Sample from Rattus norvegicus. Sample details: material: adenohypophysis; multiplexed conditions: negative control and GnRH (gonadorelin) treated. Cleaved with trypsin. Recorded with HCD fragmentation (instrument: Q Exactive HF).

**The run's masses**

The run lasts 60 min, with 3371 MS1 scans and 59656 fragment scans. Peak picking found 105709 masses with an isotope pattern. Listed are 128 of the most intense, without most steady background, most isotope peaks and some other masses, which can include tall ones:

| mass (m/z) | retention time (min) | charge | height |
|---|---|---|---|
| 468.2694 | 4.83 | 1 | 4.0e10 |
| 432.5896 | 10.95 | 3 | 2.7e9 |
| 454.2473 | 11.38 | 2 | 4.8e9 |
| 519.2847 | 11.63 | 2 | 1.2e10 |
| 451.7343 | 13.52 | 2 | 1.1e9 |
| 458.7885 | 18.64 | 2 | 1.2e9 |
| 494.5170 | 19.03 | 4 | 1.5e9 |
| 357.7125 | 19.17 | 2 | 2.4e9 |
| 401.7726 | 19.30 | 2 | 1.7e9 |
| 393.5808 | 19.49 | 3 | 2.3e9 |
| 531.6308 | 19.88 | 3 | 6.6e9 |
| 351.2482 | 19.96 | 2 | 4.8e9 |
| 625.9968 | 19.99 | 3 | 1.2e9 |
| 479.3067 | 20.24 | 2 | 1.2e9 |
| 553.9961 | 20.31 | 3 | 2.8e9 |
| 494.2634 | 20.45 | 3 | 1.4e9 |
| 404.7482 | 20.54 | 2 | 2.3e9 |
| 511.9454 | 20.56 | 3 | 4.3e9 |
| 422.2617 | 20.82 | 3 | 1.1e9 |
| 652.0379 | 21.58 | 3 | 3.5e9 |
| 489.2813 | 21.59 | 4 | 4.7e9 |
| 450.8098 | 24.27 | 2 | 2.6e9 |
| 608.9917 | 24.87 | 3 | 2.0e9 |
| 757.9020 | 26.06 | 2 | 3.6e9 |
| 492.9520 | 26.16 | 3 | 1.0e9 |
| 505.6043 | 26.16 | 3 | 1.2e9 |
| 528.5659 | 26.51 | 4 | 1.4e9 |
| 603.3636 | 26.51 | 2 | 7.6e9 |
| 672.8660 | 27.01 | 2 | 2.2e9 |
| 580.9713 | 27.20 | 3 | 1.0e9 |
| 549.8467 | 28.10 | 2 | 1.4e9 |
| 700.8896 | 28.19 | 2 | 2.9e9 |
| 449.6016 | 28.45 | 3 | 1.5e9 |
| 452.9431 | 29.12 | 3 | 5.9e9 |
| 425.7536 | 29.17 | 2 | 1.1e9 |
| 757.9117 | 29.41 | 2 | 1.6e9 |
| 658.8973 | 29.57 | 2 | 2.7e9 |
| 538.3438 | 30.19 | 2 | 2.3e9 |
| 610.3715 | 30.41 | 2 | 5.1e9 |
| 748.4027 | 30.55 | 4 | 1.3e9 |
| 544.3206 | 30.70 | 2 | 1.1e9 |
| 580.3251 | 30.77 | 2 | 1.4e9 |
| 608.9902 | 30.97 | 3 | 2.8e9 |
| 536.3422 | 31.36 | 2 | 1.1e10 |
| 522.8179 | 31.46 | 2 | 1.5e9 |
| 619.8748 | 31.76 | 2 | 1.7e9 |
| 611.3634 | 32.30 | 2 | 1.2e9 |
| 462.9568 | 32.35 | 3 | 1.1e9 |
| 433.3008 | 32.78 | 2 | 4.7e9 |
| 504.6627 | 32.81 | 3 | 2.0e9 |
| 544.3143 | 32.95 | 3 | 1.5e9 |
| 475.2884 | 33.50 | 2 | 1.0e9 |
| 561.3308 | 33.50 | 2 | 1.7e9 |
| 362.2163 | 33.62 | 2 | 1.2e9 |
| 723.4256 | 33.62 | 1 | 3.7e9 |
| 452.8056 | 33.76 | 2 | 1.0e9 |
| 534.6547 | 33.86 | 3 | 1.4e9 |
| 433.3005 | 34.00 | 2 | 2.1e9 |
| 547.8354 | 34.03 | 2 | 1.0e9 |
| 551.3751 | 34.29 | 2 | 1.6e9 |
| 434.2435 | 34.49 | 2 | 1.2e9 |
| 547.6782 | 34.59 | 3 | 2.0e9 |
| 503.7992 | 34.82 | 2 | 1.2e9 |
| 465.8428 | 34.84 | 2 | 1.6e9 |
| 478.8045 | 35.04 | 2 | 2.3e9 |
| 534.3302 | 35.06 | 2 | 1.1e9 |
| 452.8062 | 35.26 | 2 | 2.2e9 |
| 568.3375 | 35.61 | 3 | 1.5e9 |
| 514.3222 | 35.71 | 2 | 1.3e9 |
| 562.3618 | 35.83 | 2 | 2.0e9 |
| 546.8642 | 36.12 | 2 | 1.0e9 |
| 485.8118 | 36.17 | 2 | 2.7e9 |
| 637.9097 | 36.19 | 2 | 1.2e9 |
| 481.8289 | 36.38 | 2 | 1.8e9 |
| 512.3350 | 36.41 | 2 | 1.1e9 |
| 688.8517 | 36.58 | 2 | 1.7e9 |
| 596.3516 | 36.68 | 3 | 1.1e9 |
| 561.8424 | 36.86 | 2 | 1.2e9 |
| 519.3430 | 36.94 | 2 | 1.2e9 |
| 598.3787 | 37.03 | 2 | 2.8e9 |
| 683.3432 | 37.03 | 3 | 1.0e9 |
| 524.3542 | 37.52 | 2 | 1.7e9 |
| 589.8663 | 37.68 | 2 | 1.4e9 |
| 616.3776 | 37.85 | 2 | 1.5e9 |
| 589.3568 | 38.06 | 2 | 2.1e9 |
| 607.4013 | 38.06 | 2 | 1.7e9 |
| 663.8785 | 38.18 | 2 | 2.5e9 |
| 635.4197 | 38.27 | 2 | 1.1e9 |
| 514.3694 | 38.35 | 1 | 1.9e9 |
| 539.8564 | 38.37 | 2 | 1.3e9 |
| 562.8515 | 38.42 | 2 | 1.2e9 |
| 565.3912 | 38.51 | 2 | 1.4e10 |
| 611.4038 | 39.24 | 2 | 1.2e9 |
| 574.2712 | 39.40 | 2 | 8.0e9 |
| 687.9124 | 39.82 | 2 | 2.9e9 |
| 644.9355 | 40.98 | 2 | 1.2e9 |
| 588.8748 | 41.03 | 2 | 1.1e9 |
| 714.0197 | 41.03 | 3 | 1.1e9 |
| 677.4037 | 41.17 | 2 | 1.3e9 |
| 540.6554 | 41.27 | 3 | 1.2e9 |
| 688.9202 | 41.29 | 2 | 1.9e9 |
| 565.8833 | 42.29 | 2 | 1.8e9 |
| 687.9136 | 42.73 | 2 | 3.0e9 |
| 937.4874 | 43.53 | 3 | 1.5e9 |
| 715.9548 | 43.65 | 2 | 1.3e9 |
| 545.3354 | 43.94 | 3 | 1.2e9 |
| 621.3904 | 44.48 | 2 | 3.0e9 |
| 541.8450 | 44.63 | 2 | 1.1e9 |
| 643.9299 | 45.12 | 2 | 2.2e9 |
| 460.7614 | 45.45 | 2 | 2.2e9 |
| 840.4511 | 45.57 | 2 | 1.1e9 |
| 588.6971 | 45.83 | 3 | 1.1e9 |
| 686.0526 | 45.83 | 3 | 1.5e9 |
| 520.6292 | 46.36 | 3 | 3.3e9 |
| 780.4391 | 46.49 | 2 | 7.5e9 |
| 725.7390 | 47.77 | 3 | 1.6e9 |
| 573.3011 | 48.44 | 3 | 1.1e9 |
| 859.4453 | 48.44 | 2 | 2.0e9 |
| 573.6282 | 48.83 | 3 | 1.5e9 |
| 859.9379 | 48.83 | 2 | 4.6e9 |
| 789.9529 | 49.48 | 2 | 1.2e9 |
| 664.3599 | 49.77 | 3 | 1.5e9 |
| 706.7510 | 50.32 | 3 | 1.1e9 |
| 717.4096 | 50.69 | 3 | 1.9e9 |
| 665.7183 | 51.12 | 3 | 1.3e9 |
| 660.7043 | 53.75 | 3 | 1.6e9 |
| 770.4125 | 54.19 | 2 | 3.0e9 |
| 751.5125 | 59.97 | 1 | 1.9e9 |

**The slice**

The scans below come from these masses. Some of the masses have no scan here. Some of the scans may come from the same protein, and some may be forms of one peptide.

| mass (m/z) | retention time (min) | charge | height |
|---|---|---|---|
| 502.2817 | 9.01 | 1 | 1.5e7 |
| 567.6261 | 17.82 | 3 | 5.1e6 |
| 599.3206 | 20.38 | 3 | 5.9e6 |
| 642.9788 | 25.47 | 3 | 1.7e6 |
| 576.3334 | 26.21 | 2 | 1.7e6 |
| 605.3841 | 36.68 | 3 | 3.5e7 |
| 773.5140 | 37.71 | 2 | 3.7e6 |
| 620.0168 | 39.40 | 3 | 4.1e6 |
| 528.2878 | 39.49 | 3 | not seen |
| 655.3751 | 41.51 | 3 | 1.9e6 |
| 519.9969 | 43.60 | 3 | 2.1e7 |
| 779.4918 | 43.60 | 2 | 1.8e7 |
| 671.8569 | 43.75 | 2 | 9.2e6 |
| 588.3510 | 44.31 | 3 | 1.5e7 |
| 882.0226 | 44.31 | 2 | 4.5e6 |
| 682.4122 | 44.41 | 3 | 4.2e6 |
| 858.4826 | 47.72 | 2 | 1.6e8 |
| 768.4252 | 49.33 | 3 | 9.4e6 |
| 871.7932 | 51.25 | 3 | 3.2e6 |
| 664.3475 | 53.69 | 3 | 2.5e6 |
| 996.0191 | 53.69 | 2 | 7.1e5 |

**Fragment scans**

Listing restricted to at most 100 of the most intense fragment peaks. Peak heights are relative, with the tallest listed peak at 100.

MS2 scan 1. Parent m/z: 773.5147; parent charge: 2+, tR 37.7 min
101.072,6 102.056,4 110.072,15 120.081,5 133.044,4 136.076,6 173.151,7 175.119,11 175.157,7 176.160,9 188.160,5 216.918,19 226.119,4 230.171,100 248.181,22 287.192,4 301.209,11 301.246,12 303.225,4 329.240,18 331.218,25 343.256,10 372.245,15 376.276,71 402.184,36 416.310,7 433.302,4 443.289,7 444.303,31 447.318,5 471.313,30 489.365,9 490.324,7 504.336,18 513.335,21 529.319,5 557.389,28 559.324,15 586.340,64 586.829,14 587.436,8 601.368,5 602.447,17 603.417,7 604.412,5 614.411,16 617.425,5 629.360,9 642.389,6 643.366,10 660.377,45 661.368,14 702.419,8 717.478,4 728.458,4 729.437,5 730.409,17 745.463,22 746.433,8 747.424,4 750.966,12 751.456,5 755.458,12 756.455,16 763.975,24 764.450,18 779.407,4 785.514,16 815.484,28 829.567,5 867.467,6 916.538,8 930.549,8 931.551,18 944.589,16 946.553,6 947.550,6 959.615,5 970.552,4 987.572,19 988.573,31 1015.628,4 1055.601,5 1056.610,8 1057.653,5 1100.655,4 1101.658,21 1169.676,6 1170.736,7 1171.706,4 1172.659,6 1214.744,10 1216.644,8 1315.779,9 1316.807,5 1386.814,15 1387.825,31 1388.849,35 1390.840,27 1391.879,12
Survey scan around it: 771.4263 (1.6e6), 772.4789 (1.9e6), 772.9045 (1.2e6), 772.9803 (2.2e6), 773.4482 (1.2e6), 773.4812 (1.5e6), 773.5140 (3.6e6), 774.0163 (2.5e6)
Putative peptide: [+229.1629]-K[+229.1629]IEDLIK[+229.1629]
Reliability: 0.75
Could also be: [+229.1629]-K[+229.1629]IEDILK[+229.1629], probability 0.10
The sequence fits with Ile and with Leu.
From: Dynactin 3-like 1 (Dctn3, D4A1B8)
Peak annotations for the leading candidate:
mz,ion
102.056,immonium E
230.171,intact tag
376.276,y1+
489.365,y2+
587.436,b1+
602.447,y3+
717.478,y4+
829.567,b3+
944.589,b4+
959.615,y6+
1057.653,b5+
1170.736,b6+

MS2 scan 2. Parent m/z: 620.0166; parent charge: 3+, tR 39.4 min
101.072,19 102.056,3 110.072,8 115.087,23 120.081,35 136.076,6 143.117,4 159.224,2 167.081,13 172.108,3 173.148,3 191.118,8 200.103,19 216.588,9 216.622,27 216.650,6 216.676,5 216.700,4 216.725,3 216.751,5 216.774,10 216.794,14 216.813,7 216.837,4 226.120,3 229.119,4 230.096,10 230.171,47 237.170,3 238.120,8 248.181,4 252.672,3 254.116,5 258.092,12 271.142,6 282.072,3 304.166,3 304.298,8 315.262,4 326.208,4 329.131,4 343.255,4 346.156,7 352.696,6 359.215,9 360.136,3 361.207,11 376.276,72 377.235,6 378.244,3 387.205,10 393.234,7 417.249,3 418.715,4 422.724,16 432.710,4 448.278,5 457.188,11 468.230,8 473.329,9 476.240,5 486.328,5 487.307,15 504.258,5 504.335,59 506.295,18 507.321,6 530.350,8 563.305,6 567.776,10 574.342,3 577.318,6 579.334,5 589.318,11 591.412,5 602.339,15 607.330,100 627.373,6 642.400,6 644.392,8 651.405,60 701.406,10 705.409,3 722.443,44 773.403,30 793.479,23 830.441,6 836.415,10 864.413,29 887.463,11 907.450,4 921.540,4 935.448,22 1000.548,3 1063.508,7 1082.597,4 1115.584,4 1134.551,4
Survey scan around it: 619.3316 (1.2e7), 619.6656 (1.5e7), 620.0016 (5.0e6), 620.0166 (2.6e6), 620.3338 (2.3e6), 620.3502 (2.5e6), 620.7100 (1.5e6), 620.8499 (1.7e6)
Putative peptide: [+229.1629]-SDGIVEGIDVNGPK[+229.1629]
Reliability: 0.99
Could also be: none in contention
From: UBX domain-containing protein 7 (Ubxn7, A6IRS3)
Peak annotations:
mz,ion
102.056,immonium E
230.171,intact tag
237.170,y2++
376.276,y1+
473.329,y2+
506.295,y8-NH3++
530.350,y3+
574.342,a4+
602.339,b4+
627.373,y4-NH3+
644.392,y4+
701.406,b5+
705.409,y12-NH3++
830.441,b6+
887.463,b7+
1000.548,b8+
1115.584,b9+
Likely interfering peptide: [+229.1629]-EFTPC[+57.0215]AQAAFQK[+229.1629] [z=3] - y2+ 504.335, b3+ 607.330, y3+ 651.405, y4+ 722.443, y5+ 793.479, b5+ 864.413, y6+ 921.540, b6+ 935.448, b7+ 1063.508, b8+ 1134.551

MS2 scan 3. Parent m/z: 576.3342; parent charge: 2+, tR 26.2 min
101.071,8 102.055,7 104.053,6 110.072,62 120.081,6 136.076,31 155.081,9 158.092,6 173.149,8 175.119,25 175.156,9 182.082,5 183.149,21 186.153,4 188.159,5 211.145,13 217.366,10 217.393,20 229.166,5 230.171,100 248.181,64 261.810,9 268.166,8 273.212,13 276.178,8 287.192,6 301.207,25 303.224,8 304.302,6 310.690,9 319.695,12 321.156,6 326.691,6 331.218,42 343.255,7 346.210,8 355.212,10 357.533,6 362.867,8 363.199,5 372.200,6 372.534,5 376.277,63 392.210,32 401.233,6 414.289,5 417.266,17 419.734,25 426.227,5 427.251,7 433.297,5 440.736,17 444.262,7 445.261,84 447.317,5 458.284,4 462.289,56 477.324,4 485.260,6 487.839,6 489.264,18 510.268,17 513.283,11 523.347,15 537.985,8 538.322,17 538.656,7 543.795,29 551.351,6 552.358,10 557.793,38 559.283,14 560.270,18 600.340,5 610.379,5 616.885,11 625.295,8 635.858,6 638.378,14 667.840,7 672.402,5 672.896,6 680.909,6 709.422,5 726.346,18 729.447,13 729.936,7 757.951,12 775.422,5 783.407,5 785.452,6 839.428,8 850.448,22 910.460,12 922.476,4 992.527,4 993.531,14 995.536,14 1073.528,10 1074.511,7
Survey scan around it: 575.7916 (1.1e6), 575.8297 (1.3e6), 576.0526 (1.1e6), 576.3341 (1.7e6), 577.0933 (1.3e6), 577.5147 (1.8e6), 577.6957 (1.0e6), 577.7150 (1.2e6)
Putative peptide: no peptide assigned
A peptide near this m/z would explain some peaks: [+229.1629]-RHEMPPHIYAITDTAYR [z=4] - y1+ 175.119, y4+ 510.268, y5+ 625.295, y6+ 726.346, y7+ 839.428, y8+ 910.460, y9+ 1073.528

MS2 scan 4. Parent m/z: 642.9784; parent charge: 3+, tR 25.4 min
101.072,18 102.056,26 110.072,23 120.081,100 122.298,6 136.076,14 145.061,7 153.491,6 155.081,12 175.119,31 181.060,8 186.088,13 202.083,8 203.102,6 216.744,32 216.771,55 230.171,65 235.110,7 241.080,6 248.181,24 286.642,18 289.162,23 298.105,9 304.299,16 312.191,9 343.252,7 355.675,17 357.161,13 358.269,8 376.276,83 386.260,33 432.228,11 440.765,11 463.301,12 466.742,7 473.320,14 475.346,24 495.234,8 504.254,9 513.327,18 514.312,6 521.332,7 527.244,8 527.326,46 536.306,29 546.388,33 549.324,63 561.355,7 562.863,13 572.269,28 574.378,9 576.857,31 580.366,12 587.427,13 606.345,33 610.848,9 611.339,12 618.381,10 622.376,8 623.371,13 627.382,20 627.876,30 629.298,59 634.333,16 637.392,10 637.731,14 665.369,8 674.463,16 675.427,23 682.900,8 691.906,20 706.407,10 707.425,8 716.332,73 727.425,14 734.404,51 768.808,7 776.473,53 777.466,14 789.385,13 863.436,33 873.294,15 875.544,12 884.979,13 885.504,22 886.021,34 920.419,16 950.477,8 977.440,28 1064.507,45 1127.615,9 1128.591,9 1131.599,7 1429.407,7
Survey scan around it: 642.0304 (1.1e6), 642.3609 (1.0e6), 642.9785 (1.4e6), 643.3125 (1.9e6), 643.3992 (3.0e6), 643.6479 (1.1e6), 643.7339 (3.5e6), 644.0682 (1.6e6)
Putative peptide: [+229.1629]-GVYGQESGGFSGPGENR
Reliability: 0.99
Could also be: none in contention
From: EWS RNA-binding protein 1 (Ewsr1, A0A140UHY3)
Peak annotations:
mz,ion
101.072,immonium Q
102.056,immonium E
120.081,immonium F
136.076,immonium Y
175.119,y1+
202.083,int SGG
230.171,intact tag
286.642,y5++
289.162,y2+
358.269,a2+
386.260,b2+
521.332,a3+
549.324,b3+
606.345,b4+
629.298,y6+
706.407,a5+
716.332,y7+
734.404,b5+
863.436,b6+
920.419,y9+
950.477,b7+
977.440,y10+

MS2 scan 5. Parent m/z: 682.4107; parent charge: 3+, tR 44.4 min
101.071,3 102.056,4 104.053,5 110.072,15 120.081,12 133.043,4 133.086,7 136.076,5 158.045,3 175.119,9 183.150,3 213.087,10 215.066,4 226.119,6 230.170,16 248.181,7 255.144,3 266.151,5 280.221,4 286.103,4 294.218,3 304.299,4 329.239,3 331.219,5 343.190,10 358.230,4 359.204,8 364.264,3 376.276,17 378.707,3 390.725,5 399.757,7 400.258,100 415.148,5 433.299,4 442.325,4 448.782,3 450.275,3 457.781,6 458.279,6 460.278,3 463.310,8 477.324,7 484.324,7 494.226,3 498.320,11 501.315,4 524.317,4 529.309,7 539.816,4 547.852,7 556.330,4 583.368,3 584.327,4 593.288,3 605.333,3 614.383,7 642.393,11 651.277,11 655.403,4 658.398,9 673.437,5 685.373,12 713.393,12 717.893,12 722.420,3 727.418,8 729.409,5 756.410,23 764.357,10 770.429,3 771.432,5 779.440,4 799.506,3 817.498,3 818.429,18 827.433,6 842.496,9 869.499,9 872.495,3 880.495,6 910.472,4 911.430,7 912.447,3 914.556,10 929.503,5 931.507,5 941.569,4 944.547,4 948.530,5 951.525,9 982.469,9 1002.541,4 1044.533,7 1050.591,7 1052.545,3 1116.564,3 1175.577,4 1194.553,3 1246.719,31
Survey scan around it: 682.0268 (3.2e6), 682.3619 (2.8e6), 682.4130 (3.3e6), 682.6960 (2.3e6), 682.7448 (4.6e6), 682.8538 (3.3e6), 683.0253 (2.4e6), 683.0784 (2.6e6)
Putative peptide: [+229.1629]-K[+229.1629]PDPVVATGSSLFLR
Reliability: 0.99
Could also be: none in contention
From: Metalloendopeptidase (Tll2, F1M280)
Peak annotations:
mz,ion
120.081,immonium F
175.119,y1+
230.170,intact tag
294.218,b1++
400.258,b3++
448.782,b4++
498.320,b5++
547.852,b6++
583.368,b7++
722.420,y6+
779.440,y7+
799.506,b3+
880.495,y8+
951.525,y9+
1050.591,y10+
1246.719,y12+
Likely interfering peptide: [+229.1629]-LVTDC[+57.0215]IAAM[+15.9949]NPDNVLR [z=3] - b2+ 442.325, y4+ 501.315, b4+ 658.398, y6+ 713.393, b5+ 818.429, y7+ 827.433, b6+ 931.507

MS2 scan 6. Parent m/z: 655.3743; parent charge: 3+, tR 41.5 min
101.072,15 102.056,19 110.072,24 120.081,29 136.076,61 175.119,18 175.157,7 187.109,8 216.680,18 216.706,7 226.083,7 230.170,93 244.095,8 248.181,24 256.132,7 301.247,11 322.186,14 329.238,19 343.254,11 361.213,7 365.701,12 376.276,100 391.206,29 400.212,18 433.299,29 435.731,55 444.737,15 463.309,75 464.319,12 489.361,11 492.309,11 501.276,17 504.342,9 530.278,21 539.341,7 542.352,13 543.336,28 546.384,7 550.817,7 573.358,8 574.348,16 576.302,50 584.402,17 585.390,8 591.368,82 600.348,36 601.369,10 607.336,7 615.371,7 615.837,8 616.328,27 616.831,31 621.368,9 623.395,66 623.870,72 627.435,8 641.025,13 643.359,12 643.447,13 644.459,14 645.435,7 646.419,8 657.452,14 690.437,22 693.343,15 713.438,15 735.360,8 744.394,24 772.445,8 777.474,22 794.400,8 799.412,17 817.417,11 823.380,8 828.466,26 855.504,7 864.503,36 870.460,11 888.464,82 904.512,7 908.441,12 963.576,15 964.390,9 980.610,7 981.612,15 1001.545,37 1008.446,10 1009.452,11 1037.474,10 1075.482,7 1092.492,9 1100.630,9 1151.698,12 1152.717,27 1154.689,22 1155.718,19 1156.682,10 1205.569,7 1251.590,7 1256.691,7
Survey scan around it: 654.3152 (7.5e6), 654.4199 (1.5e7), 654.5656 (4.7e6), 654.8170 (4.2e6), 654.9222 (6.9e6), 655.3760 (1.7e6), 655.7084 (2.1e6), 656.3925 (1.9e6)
Putative peptide: [+229.1629]-DGQISSAIVSSVQSK[+229.1629]
Reliability: 0.99
Could also be: none in contention
From: Splicing factor, suppressor of white-apricot homolog (Sfswap, D3ZTQ1)
Peak annotations:
mz,ion
101.072,immonium Q
230.170,intact tag
376.276,y1+
463.309,y2+
530.278,b3+
573.358,y3-H2O+
574.348,y9++
591.368,y3+
615.371,a4+
643.359,b4+
690.437,y4+
777.474,y5+
799.412,b6-H2O+
817.417,b6+
864.503,y6+
870.460,b7-H2O+
888.464,b7+
963.576,y7+
1001.545,b8+
1100.630,b9+
1256.691,b11-H2O+

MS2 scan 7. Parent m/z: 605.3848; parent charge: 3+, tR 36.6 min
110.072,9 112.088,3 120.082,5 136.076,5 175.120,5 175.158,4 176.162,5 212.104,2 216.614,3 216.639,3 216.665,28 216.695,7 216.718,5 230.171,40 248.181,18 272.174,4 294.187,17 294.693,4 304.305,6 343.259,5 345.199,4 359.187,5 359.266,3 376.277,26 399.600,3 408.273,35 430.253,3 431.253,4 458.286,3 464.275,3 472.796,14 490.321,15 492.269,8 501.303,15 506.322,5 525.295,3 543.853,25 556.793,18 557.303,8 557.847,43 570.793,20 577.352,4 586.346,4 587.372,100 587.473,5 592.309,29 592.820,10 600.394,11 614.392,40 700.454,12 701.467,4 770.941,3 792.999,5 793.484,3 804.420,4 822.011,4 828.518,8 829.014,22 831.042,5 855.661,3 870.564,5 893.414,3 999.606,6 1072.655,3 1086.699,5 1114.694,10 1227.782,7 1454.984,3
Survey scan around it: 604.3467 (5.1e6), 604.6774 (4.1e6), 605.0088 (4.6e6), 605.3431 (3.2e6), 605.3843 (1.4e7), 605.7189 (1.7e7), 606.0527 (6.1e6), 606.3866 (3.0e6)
Putative peptide: [+229.1629]-LK[+229.1629]DEGLLPNK[+229.1629]
Reliability: 0.99
Could also be: none in contention
From: Leucine carboxyl methyltransferase 1 (Lcmt1, Q6P4Z6)
Peak annotations:
mz,ion
212.104,int PN
230.171,intact tag
294.187,y3++
343.259,b1+
376.277,y1+
408.273,b3++
464.275,b4-NH3++
472.796,b4++
490.321,y2+
501.303,b5++
557.847,b6++
587.372,y3+
614.392,b7++
700.454,y4+
870.564,y6+
999.606,y7+
1086.699,a6+
1114.694,b6+
1227.782,b7+

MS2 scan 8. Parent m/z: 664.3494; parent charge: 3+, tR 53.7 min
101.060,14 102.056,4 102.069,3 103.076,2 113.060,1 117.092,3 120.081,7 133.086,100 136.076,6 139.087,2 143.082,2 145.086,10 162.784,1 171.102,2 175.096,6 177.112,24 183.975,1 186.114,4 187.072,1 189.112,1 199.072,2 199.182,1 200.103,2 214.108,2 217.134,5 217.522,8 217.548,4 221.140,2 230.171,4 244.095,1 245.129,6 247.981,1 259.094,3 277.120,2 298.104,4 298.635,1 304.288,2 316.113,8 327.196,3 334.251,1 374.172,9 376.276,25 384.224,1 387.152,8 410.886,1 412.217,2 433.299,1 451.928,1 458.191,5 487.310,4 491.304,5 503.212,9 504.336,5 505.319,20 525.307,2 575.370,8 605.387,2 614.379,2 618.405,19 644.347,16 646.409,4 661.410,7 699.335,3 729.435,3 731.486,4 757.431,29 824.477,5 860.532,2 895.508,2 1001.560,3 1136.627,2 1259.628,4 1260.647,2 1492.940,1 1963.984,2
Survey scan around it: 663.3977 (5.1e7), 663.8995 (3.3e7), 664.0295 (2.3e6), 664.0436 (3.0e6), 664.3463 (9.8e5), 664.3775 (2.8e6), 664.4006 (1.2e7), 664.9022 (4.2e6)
Putative peptide: [+42.0106]-GSEAAQLLEAADFAAQK[+229.1629]
Reliability: 0.99
Could also be: none in contention
From: Guanosine-3',5'-bis(diphosphate) 3'-pyrophosphohydrolase MESH1 (Hddc3, A6JCA5)
Peak annotations:
mz,ion
102.056,immonium E
120.081,immonium F
187.072,b2+
230.171,intact tag
298.104,b3-H2O+
316.113,b3+
376.276,y1+
387.152,b4+
458.191,b5+
487.310,y2-NH3+
504.336,y2+
575.370,y3+
646.409,y4+
699.335,b7+

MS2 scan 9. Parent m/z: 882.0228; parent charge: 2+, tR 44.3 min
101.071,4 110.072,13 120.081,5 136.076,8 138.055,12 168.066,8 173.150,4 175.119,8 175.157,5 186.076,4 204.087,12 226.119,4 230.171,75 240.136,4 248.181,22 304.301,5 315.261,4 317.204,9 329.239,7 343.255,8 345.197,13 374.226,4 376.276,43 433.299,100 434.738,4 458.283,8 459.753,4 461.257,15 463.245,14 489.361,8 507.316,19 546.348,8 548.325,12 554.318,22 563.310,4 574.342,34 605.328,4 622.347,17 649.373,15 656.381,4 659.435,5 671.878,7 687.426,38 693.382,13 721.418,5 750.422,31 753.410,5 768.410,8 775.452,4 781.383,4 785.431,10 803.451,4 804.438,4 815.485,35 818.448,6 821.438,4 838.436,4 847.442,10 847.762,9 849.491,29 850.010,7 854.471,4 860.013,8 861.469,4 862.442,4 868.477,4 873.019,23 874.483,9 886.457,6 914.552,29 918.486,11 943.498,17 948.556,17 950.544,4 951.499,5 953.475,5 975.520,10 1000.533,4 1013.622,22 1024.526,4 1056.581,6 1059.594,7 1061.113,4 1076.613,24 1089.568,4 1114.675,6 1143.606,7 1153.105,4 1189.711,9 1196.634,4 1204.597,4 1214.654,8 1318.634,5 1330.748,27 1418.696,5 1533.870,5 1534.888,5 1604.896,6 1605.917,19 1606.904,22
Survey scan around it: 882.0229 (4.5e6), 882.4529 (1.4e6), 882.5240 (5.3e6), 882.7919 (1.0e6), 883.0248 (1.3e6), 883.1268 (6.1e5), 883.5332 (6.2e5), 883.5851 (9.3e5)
Putative peptide: [+229.1629]-SGSLIQVVTTDGK[+229.1629]
Reliability: 0.99
Could also be: none in contention
From: Dihydropteridine reductase (Qdpr, P11348)
Peak annotations:
mz,ion
101.071,immonium Q
230.171,intact tag
317.204,b1+
374.226,b2+
376.276,y1+
433.299,y2+
461.257,b3+
546.348,a4+
548.325,y3+
574.342,b4+
649.373,y4+
659.435,a5+
687.426,b5+
750.422,y5+
815.485,b6+
849.491,y6+
873.019,precursor-H2O++
914.552,b7+
948.556,y7+
1013.622,b8+
1059.594,y8-NH3+
1076.613,y8+
1114.675,b9+
1189.711,y9+
1330.748,b11+

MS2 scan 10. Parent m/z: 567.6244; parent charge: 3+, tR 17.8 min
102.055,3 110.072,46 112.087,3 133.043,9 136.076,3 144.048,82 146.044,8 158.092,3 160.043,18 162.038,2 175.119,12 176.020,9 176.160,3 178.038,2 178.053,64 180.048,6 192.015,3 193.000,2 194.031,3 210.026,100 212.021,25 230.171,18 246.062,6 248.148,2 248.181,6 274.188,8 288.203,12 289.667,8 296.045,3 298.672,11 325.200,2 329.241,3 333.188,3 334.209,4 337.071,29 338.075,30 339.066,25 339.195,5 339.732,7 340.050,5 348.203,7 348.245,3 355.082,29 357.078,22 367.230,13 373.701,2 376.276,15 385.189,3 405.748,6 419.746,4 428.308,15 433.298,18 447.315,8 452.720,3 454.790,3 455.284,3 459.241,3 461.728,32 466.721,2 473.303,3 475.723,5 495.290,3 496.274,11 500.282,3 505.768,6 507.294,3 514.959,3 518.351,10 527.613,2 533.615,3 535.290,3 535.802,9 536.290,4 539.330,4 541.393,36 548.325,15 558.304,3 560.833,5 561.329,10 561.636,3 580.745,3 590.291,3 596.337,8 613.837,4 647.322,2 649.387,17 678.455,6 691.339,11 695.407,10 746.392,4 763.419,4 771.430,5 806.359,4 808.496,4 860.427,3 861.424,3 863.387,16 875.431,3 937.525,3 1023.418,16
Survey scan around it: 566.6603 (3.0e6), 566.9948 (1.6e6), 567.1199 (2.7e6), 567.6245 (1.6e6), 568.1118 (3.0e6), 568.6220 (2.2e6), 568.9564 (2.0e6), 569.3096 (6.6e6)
Putative peptide: [+229.1629]-VVLHC[+57.0215]GDTQESAR
Reliability: 0.99
Could also be: none in contention
From: Tsukushi (Tsku, Q6QMY6)
Peak annotations:
mz,ion
102.055,immonium E
110.072,immonium H
112.087,immonium R-NH3
133.043,immonium C(cam)
158.092,y1-NH3+
175.119,y1+
230.171,intact tag
329.241,b1+
333.188,y3+
339.732,b4++
419.746,b5++
428.308,b2+
505.768,b7++
541.393,b3+
580.745,y10++
590.291,y5+
678.455,b4+
691.339,y6+
806.359,y7+
863.387,y8+
1023.418,y9+

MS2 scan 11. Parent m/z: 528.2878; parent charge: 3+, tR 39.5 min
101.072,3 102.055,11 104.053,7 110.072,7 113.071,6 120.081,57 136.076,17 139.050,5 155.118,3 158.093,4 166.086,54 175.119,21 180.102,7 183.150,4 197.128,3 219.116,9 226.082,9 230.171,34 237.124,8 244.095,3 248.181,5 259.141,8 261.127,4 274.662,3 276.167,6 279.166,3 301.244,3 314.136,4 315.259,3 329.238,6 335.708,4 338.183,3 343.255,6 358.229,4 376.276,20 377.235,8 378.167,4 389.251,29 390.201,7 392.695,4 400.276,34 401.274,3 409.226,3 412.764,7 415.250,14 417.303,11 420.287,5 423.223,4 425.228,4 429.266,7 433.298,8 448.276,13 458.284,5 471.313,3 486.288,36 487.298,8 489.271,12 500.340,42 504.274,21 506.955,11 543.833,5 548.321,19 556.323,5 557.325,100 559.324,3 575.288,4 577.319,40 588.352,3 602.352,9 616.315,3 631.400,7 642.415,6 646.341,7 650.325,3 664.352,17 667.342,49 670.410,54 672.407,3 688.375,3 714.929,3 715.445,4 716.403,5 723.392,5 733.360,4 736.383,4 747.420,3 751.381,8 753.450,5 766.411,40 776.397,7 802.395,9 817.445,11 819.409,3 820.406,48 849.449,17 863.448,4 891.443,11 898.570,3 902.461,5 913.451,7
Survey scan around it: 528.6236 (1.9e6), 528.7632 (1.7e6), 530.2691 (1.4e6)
Putative peptide: [+229.1629]-GAAGALM[+15.9949]VYDITR
Reliability: 0.99
Could also be: none in contention
From: Ras-related protein Rab-14 (Rab14, P61107)
Peak annotations:
mz,ion
104.053,immonium M
136.076,immonium Y
158.093,y1-NH3+
175.119,y1+
230.171,intact tag
259.141,y2-NH3+
276.167,y2+
358.229,b2+
378.167,int VYD
389.251,y3+
401.274,a3+
429.266,b3+
486.288,b4+
504.274,y4+
506.955,precursor-CH4SO+++
557.325,b5+
642.415,a6+
667.342,y5+
670.410,b6+
753.450,b7-CH4SO+
766.411,y6+
817.445,b7+
849.449,y7-CH4SO+
913.451,y7+
Likely interfering peptide: [+229.1629]-C[+57.0215]VLNEGMPIYR [z=3] - y2+ 338.183, b2+ 489.271, y4+ 548.321, b3+ 602.352, b4+ 716.403, y6+ 736.383, b6+ 902.461

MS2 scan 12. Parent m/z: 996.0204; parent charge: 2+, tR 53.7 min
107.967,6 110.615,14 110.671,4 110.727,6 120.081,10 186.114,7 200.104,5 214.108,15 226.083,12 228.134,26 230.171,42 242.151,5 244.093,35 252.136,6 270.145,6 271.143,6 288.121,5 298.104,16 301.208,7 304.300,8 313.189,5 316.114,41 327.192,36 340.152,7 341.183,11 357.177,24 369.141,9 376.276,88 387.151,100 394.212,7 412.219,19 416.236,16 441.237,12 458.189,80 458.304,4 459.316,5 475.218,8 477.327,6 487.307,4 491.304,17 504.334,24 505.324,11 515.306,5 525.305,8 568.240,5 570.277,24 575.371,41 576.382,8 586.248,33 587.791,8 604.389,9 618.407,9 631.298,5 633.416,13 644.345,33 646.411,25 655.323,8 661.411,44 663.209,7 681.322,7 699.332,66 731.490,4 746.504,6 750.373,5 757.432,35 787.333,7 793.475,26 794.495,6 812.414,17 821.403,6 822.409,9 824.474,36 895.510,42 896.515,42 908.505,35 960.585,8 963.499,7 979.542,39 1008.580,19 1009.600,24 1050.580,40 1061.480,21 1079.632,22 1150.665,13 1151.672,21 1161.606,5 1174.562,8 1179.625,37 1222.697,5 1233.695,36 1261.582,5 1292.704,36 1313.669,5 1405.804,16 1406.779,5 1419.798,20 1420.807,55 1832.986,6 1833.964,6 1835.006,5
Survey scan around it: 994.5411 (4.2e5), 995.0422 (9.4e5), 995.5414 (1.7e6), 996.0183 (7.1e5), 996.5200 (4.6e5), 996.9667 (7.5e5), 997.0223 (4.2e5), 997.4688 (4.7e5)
The same neutral mass as scan 8, in a different charge state and at about the same time. Recurring here: scan 8's b3+, b4+, b5+, b7+, y1+, y2+, y3+ and y4+.
Putative peptide: [+42.0106]-GSEAAQLLEAADFAAQK[+229.1629]
Reliability: 0.99
Could also be: none in contention
From: Guanosine-3',5'-bis(diphosphate) 3'-pyrophosphohydrolase MESH1 (Hddc3, A6JCA5)
Peak annotations:
mz,ion
120.081,immonium F
200.104,int AQ
230.171,intact tag
242.151,int QL
288.121,a3+
298.104,b3-H2O+
313.189,int AQL
316.114,b3+
369.141,b4-H2O+
376.276,y1+
387.151,b4+
458.189,b5+
487.307,y2-NH3+
504.334,y2+
568.240,b6-H2O+
575.371,y3+
586.248,b6+
646.411,y4+
681.322,b7-H2O+
699.332,b7+
793.475,y5+
812.414,b8+
908.505,y6+
979.542,y7+
1050.580,y8+
1161.606,y9-H2O+
1179.625,y9+
1292.704,y10+

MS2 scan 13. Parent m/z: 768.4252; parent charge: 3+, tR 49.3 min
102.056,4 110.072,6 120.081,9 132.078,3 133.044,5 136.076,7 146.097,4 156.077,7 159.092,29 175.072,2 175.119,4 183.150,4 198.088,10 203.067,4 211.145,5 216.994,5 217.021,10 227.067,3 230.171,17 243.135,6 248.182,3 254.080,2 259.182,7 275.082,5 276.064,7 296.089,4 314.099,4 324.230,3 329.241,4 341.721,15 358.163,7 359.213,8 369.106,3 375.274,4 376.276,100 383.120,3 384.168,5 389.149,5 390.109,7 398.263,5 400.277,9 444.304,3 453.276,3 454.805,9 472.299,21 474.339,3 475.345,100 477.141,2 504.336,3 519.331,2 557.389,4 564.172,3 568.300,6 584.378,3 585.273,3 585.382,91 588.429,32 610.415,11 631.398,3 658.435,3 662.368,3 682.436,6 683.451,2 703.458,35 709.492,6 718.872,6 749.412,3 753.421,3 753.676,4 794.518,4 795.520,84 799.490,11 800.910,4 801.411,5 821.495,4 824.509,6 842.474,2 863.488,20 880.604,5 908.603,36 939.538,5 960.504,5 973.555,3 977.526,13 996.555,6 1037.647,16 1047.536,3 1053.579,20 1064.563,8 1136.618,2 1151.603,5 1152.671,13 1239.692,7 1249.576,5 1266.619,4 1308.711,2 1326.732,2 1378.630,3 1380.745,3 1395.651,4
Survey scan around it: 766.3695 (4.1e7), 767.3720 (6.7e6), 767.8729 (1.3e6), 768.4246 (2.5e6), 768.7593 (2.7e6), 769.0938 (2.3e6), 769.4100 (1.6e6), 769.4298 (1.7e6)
Putative peptide: [+229.1629]-EILPLIEDSSNC[+57.0215]DIVK[+229.1629]
Reliability: 0.99
Could also be: none in contention
From: Palmitoyltransferase (Zdhhc13, Q2TGJ6)
Peak annotations:
mz,ion
102.056,immonium E
133.044,immonium C(cam)
175.072,int SS
183.150,int LP-CO
203.067,int DS
211.145,int LP
230.171,intact tag
243.135,int IE
275.082,int NC[+57.0215]
276.064,int C[+57.0215]D
324.230,int ILP
358.163,int IED
359.213,b1+
376.276,y1+
389.149,int C[+57.0215]DI
390.109,int NC[+57.0215]D
444.304,a2+
472.299,b2+
475.345,y2+
477.141,int SNC[+57.0215]D
557.389,a3+
568.300,int PLIED
585.382,b3+
588.429,y3+
682.436,b4+
703.458,y4+
795.520,b5+
863.488,y5+
880.604,a6+
908.603,b6+
960.504,y6-NH3+
977.526,y6+
1037.647,b7+
1047.536,y7-NH3+
1064.563,y7+
1151.603,y8+
1152.671,b8+
1266.619,y9+
1326.732,b10+
1378.630,y10-NH3+
1395.651,y10+

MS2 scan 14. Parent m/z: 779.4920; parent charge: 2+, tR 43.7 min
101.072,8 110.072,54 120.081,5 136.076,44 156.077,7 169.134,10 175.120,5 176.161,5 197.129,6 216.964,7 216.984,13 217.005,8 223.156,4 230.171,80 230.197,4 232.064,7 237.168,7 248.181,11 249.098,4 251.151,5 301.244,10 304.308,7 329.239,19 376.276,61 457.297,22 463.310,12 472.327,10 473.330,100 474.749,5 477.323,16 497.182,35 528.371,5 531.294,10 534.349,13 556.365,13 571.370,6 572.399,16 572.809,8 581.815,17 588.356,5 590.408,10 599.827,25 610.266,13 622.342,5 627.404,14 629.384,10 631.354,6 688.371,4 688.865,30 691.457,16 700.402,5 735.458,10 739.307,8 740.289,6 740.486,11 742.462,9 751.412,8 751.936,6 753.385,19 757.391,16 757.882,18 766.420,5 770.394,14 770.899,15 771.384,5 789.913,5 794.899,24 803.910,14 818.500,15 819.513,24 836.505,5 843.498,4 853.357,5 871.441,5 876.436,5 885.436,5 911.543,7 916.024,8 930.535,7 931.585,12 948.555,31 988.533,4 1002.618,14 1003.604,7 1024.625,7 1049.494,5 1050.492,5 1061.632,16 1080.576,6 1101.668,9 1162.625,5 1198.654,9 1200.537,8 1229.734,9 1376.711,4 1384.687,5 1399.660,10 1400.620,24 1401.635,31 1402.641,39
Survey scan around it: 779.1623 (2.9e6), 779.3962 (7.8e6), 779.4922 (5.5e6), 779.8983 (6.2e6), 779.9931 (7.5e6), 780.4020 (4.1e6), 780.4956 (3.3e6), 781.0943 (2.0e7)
Putative peptide: [+229.1629]-VQVALGNIASK[+229.1629]
Reliability: 0.99
Could also be: none in contention
From: Dynactin 3-like 1 (Dctn3, D4A1B8)
Peak annotations:
mz,ion
101.072,immonium Q
230.171,intact tag
301.244,a1+
329.239,b1+
376.276,y1+
457.297,b2+
463.310,y2+
528.371,a3+
534.349,y3+
556.365,b3+
627.404,b4+
740.486,b5+
818.500,y6+
911.543,b7+
931.585,y7+
1002.618,y8+
1024.625,b8+
1101.668,y9+
1229.734,y10+

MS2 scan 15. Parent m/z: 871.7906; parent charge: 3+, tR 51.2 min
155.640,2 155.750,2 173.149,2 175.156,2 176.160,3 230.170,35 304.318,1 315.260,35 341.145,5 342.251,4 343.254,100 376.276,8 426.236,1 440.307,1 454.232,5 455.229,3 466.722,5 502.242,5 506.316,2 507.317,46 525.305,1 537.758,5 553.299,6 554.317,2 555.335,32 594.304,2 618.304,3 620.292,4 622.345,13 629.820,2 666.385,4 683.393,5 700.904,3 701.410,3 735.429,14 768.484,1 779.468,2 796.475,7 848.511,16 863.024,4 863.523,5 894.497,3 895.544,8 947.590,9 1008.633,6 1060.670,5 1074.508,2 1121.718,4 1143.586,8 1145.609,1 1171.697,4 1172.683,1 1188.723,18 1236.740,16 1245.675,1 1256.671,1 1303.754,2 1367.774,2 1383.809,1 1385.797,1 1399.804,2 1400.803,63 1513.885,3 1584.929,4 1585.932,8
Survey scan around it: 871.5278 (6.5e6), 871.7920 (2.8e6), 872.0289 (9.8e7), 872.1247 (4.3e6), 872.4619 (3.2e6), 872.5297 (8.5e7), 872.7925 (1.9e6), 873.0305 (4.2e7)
Putative peptide: [+229.1629]-N[+0.9840]SGMPSGAAAIAVLPVTLDTPMNR
Reliability: 0.50
Could also be: none in contention
From: Dihydropteridine reductase (Qdpr, P11348), if the peptide is right
Peak annotations:
mz,ion
230.170,intact tag
618.304,y5+
620.292,b4+
1074.508,b10+
1143.586,y10+
1256.671,y11+

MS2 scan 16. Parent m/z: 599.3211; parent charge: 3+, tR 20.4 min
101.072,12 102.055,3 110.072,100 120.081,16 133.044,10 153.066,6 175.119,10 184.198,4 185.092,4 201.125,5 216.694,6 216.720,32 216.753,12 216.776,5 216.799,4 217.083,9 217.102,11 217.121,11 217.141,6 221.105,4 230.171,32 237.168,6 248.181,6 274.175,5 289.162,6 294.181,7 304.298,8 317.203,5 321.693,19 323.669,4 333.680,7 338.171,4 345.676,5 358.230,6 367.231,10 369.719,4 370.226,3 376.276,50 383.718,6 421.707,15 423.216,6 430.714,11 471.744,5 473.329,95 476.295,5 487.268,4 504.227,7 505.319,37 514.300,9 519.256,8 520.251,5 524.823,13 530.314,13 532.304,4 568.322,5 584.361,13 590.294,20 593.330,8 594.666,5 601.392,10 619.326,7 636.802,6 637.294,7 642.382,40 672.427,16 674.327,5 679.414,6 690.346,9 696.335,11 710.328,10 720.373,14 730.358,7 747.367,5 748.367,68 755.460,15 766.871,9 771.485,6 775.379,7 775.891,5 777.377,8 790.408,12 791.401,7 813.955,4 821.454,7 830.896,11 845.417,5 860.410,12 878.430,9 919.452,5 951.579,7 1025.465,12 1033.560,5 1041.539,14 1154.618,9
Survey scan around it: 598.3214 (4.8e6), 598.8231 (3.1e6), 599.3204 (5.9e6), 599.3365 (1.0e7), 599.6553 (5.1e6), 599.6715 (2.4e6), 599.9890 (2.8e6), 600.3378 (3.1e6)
Putative peptide: [+229.1629]-SVNC[+57.0215]STM[+15.9949]VAQPK[+229.1629]
Reliability: 0.99
Could also be: none in contention
From: Septin (Septin7, A2VCW8)
Peak annotations:
mz,ion
101.072,immonium Q
133.044,immonium C(cam)
230.171,intact tag
237.168,y2++
317.203,b1+
376.276,y1+
473.329,y2+
530.314,b3+
584.361,y3-NH3+
601.392,y3+
672.427,y4+
690.346,b4+
777.377,b5+
860.410,b6-H2O+
878.430,b6+
1025.465,b7+

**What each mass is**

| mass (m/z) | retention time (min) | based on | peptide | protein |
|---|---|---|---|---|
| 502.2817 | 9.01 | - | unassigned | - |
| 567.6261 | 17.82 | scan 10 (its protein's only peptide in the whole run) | [+229.1629]-VVLHC[+57.0215]GDTQESAR | Tsku (rests on one peptide) |
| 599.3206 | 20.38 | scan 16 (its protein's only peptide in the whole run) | [+229.1629]-SVNC[+57.0215]STM[+15.9949]VAQPK[+229.1629] | Septin7 (rests on one peptide) |
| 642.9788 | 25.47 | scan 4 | [+229.1629]-GVYGQESGGFSGPGENR | Ewsr1 |
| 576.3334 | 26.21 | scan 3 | unassigned | - |
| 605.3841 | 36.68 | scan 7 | [+229.1629]-LK[+229.1629]DEGLLPNK[+229.1629] | Lcmt1 |
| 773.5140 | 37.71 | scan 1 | [+229.1629]-K[+229.1629]IEDLIK[+229.1629] (I or L uncertain) | Dctn3 |
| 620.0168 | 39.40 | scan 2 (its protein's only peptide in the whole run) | [+229.1629]-SDGIVEGIDVNGPK[+229.1629] | Ubxn7 (rests on one peptide) |
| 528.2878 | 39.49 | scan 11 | [+229.1629]-GAAGALM[+15.9949]VYDITR | Rab14 |
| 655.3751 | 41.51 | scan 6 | [+229.1629]-DGQISSAIVSSVQSK[+229.1629] | Sfswap |
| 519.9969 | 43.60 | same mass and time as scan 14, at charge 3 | [+229.1629]-VQVALGNIASK[+229.1629] | Dctn3 |
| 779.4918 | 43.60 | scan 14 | [+229.1629]-VQVALGNIASK[+229.1629] | Dctn3 |
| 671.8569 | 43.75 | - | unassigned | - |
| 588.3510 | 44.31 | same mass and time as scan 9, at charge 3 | [+229.1629]-SGSLIQVVTTDGK[+229.1629] | Qdpr |
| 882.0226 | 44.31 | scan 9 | [+229.1629]-SGSLIQVVTTDGK[+229.1629] | Qdpr |
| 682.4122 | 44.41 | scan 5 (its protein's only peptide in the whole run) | [+229.1629]-K[+229.1629]PDPVVATGSSLFLR | Tll2 (rests on one peptide) |
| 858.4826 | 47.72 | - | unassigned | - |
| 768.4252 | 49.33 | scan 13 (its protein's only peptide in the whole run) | [+229.1629]-EILPLIEDSSNC[+57.0215]DIVK[+229.1629] | Zdhhc13 (rests on one peptide) |
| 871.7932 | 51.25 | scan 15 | [+229.1629]-N[+0.9840]SGMPSGAAAIAVLPVTLDTPMNR (only a guess) | Qdpr, if the peptide is right |
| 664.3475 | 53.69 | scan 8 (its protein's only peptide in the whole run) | [+42.0106]-GSEAAQLLEAADFAAQK[+229.1629] | Hddc3 (rests on one peptide) |
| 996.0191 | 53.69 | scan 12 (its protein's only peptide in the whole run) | [+42.0106]-GSEAAQLLEAADFAAQK[+229.1629] | Hddc3 (rests on one peptide) |

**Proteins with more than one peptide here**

- Scans 1 and 14: 2 peptides of Dynactin 3-like 1 (Dctn3, D4A1B8). These scans cover residues 32-42 and 52-58 of its 178 residues.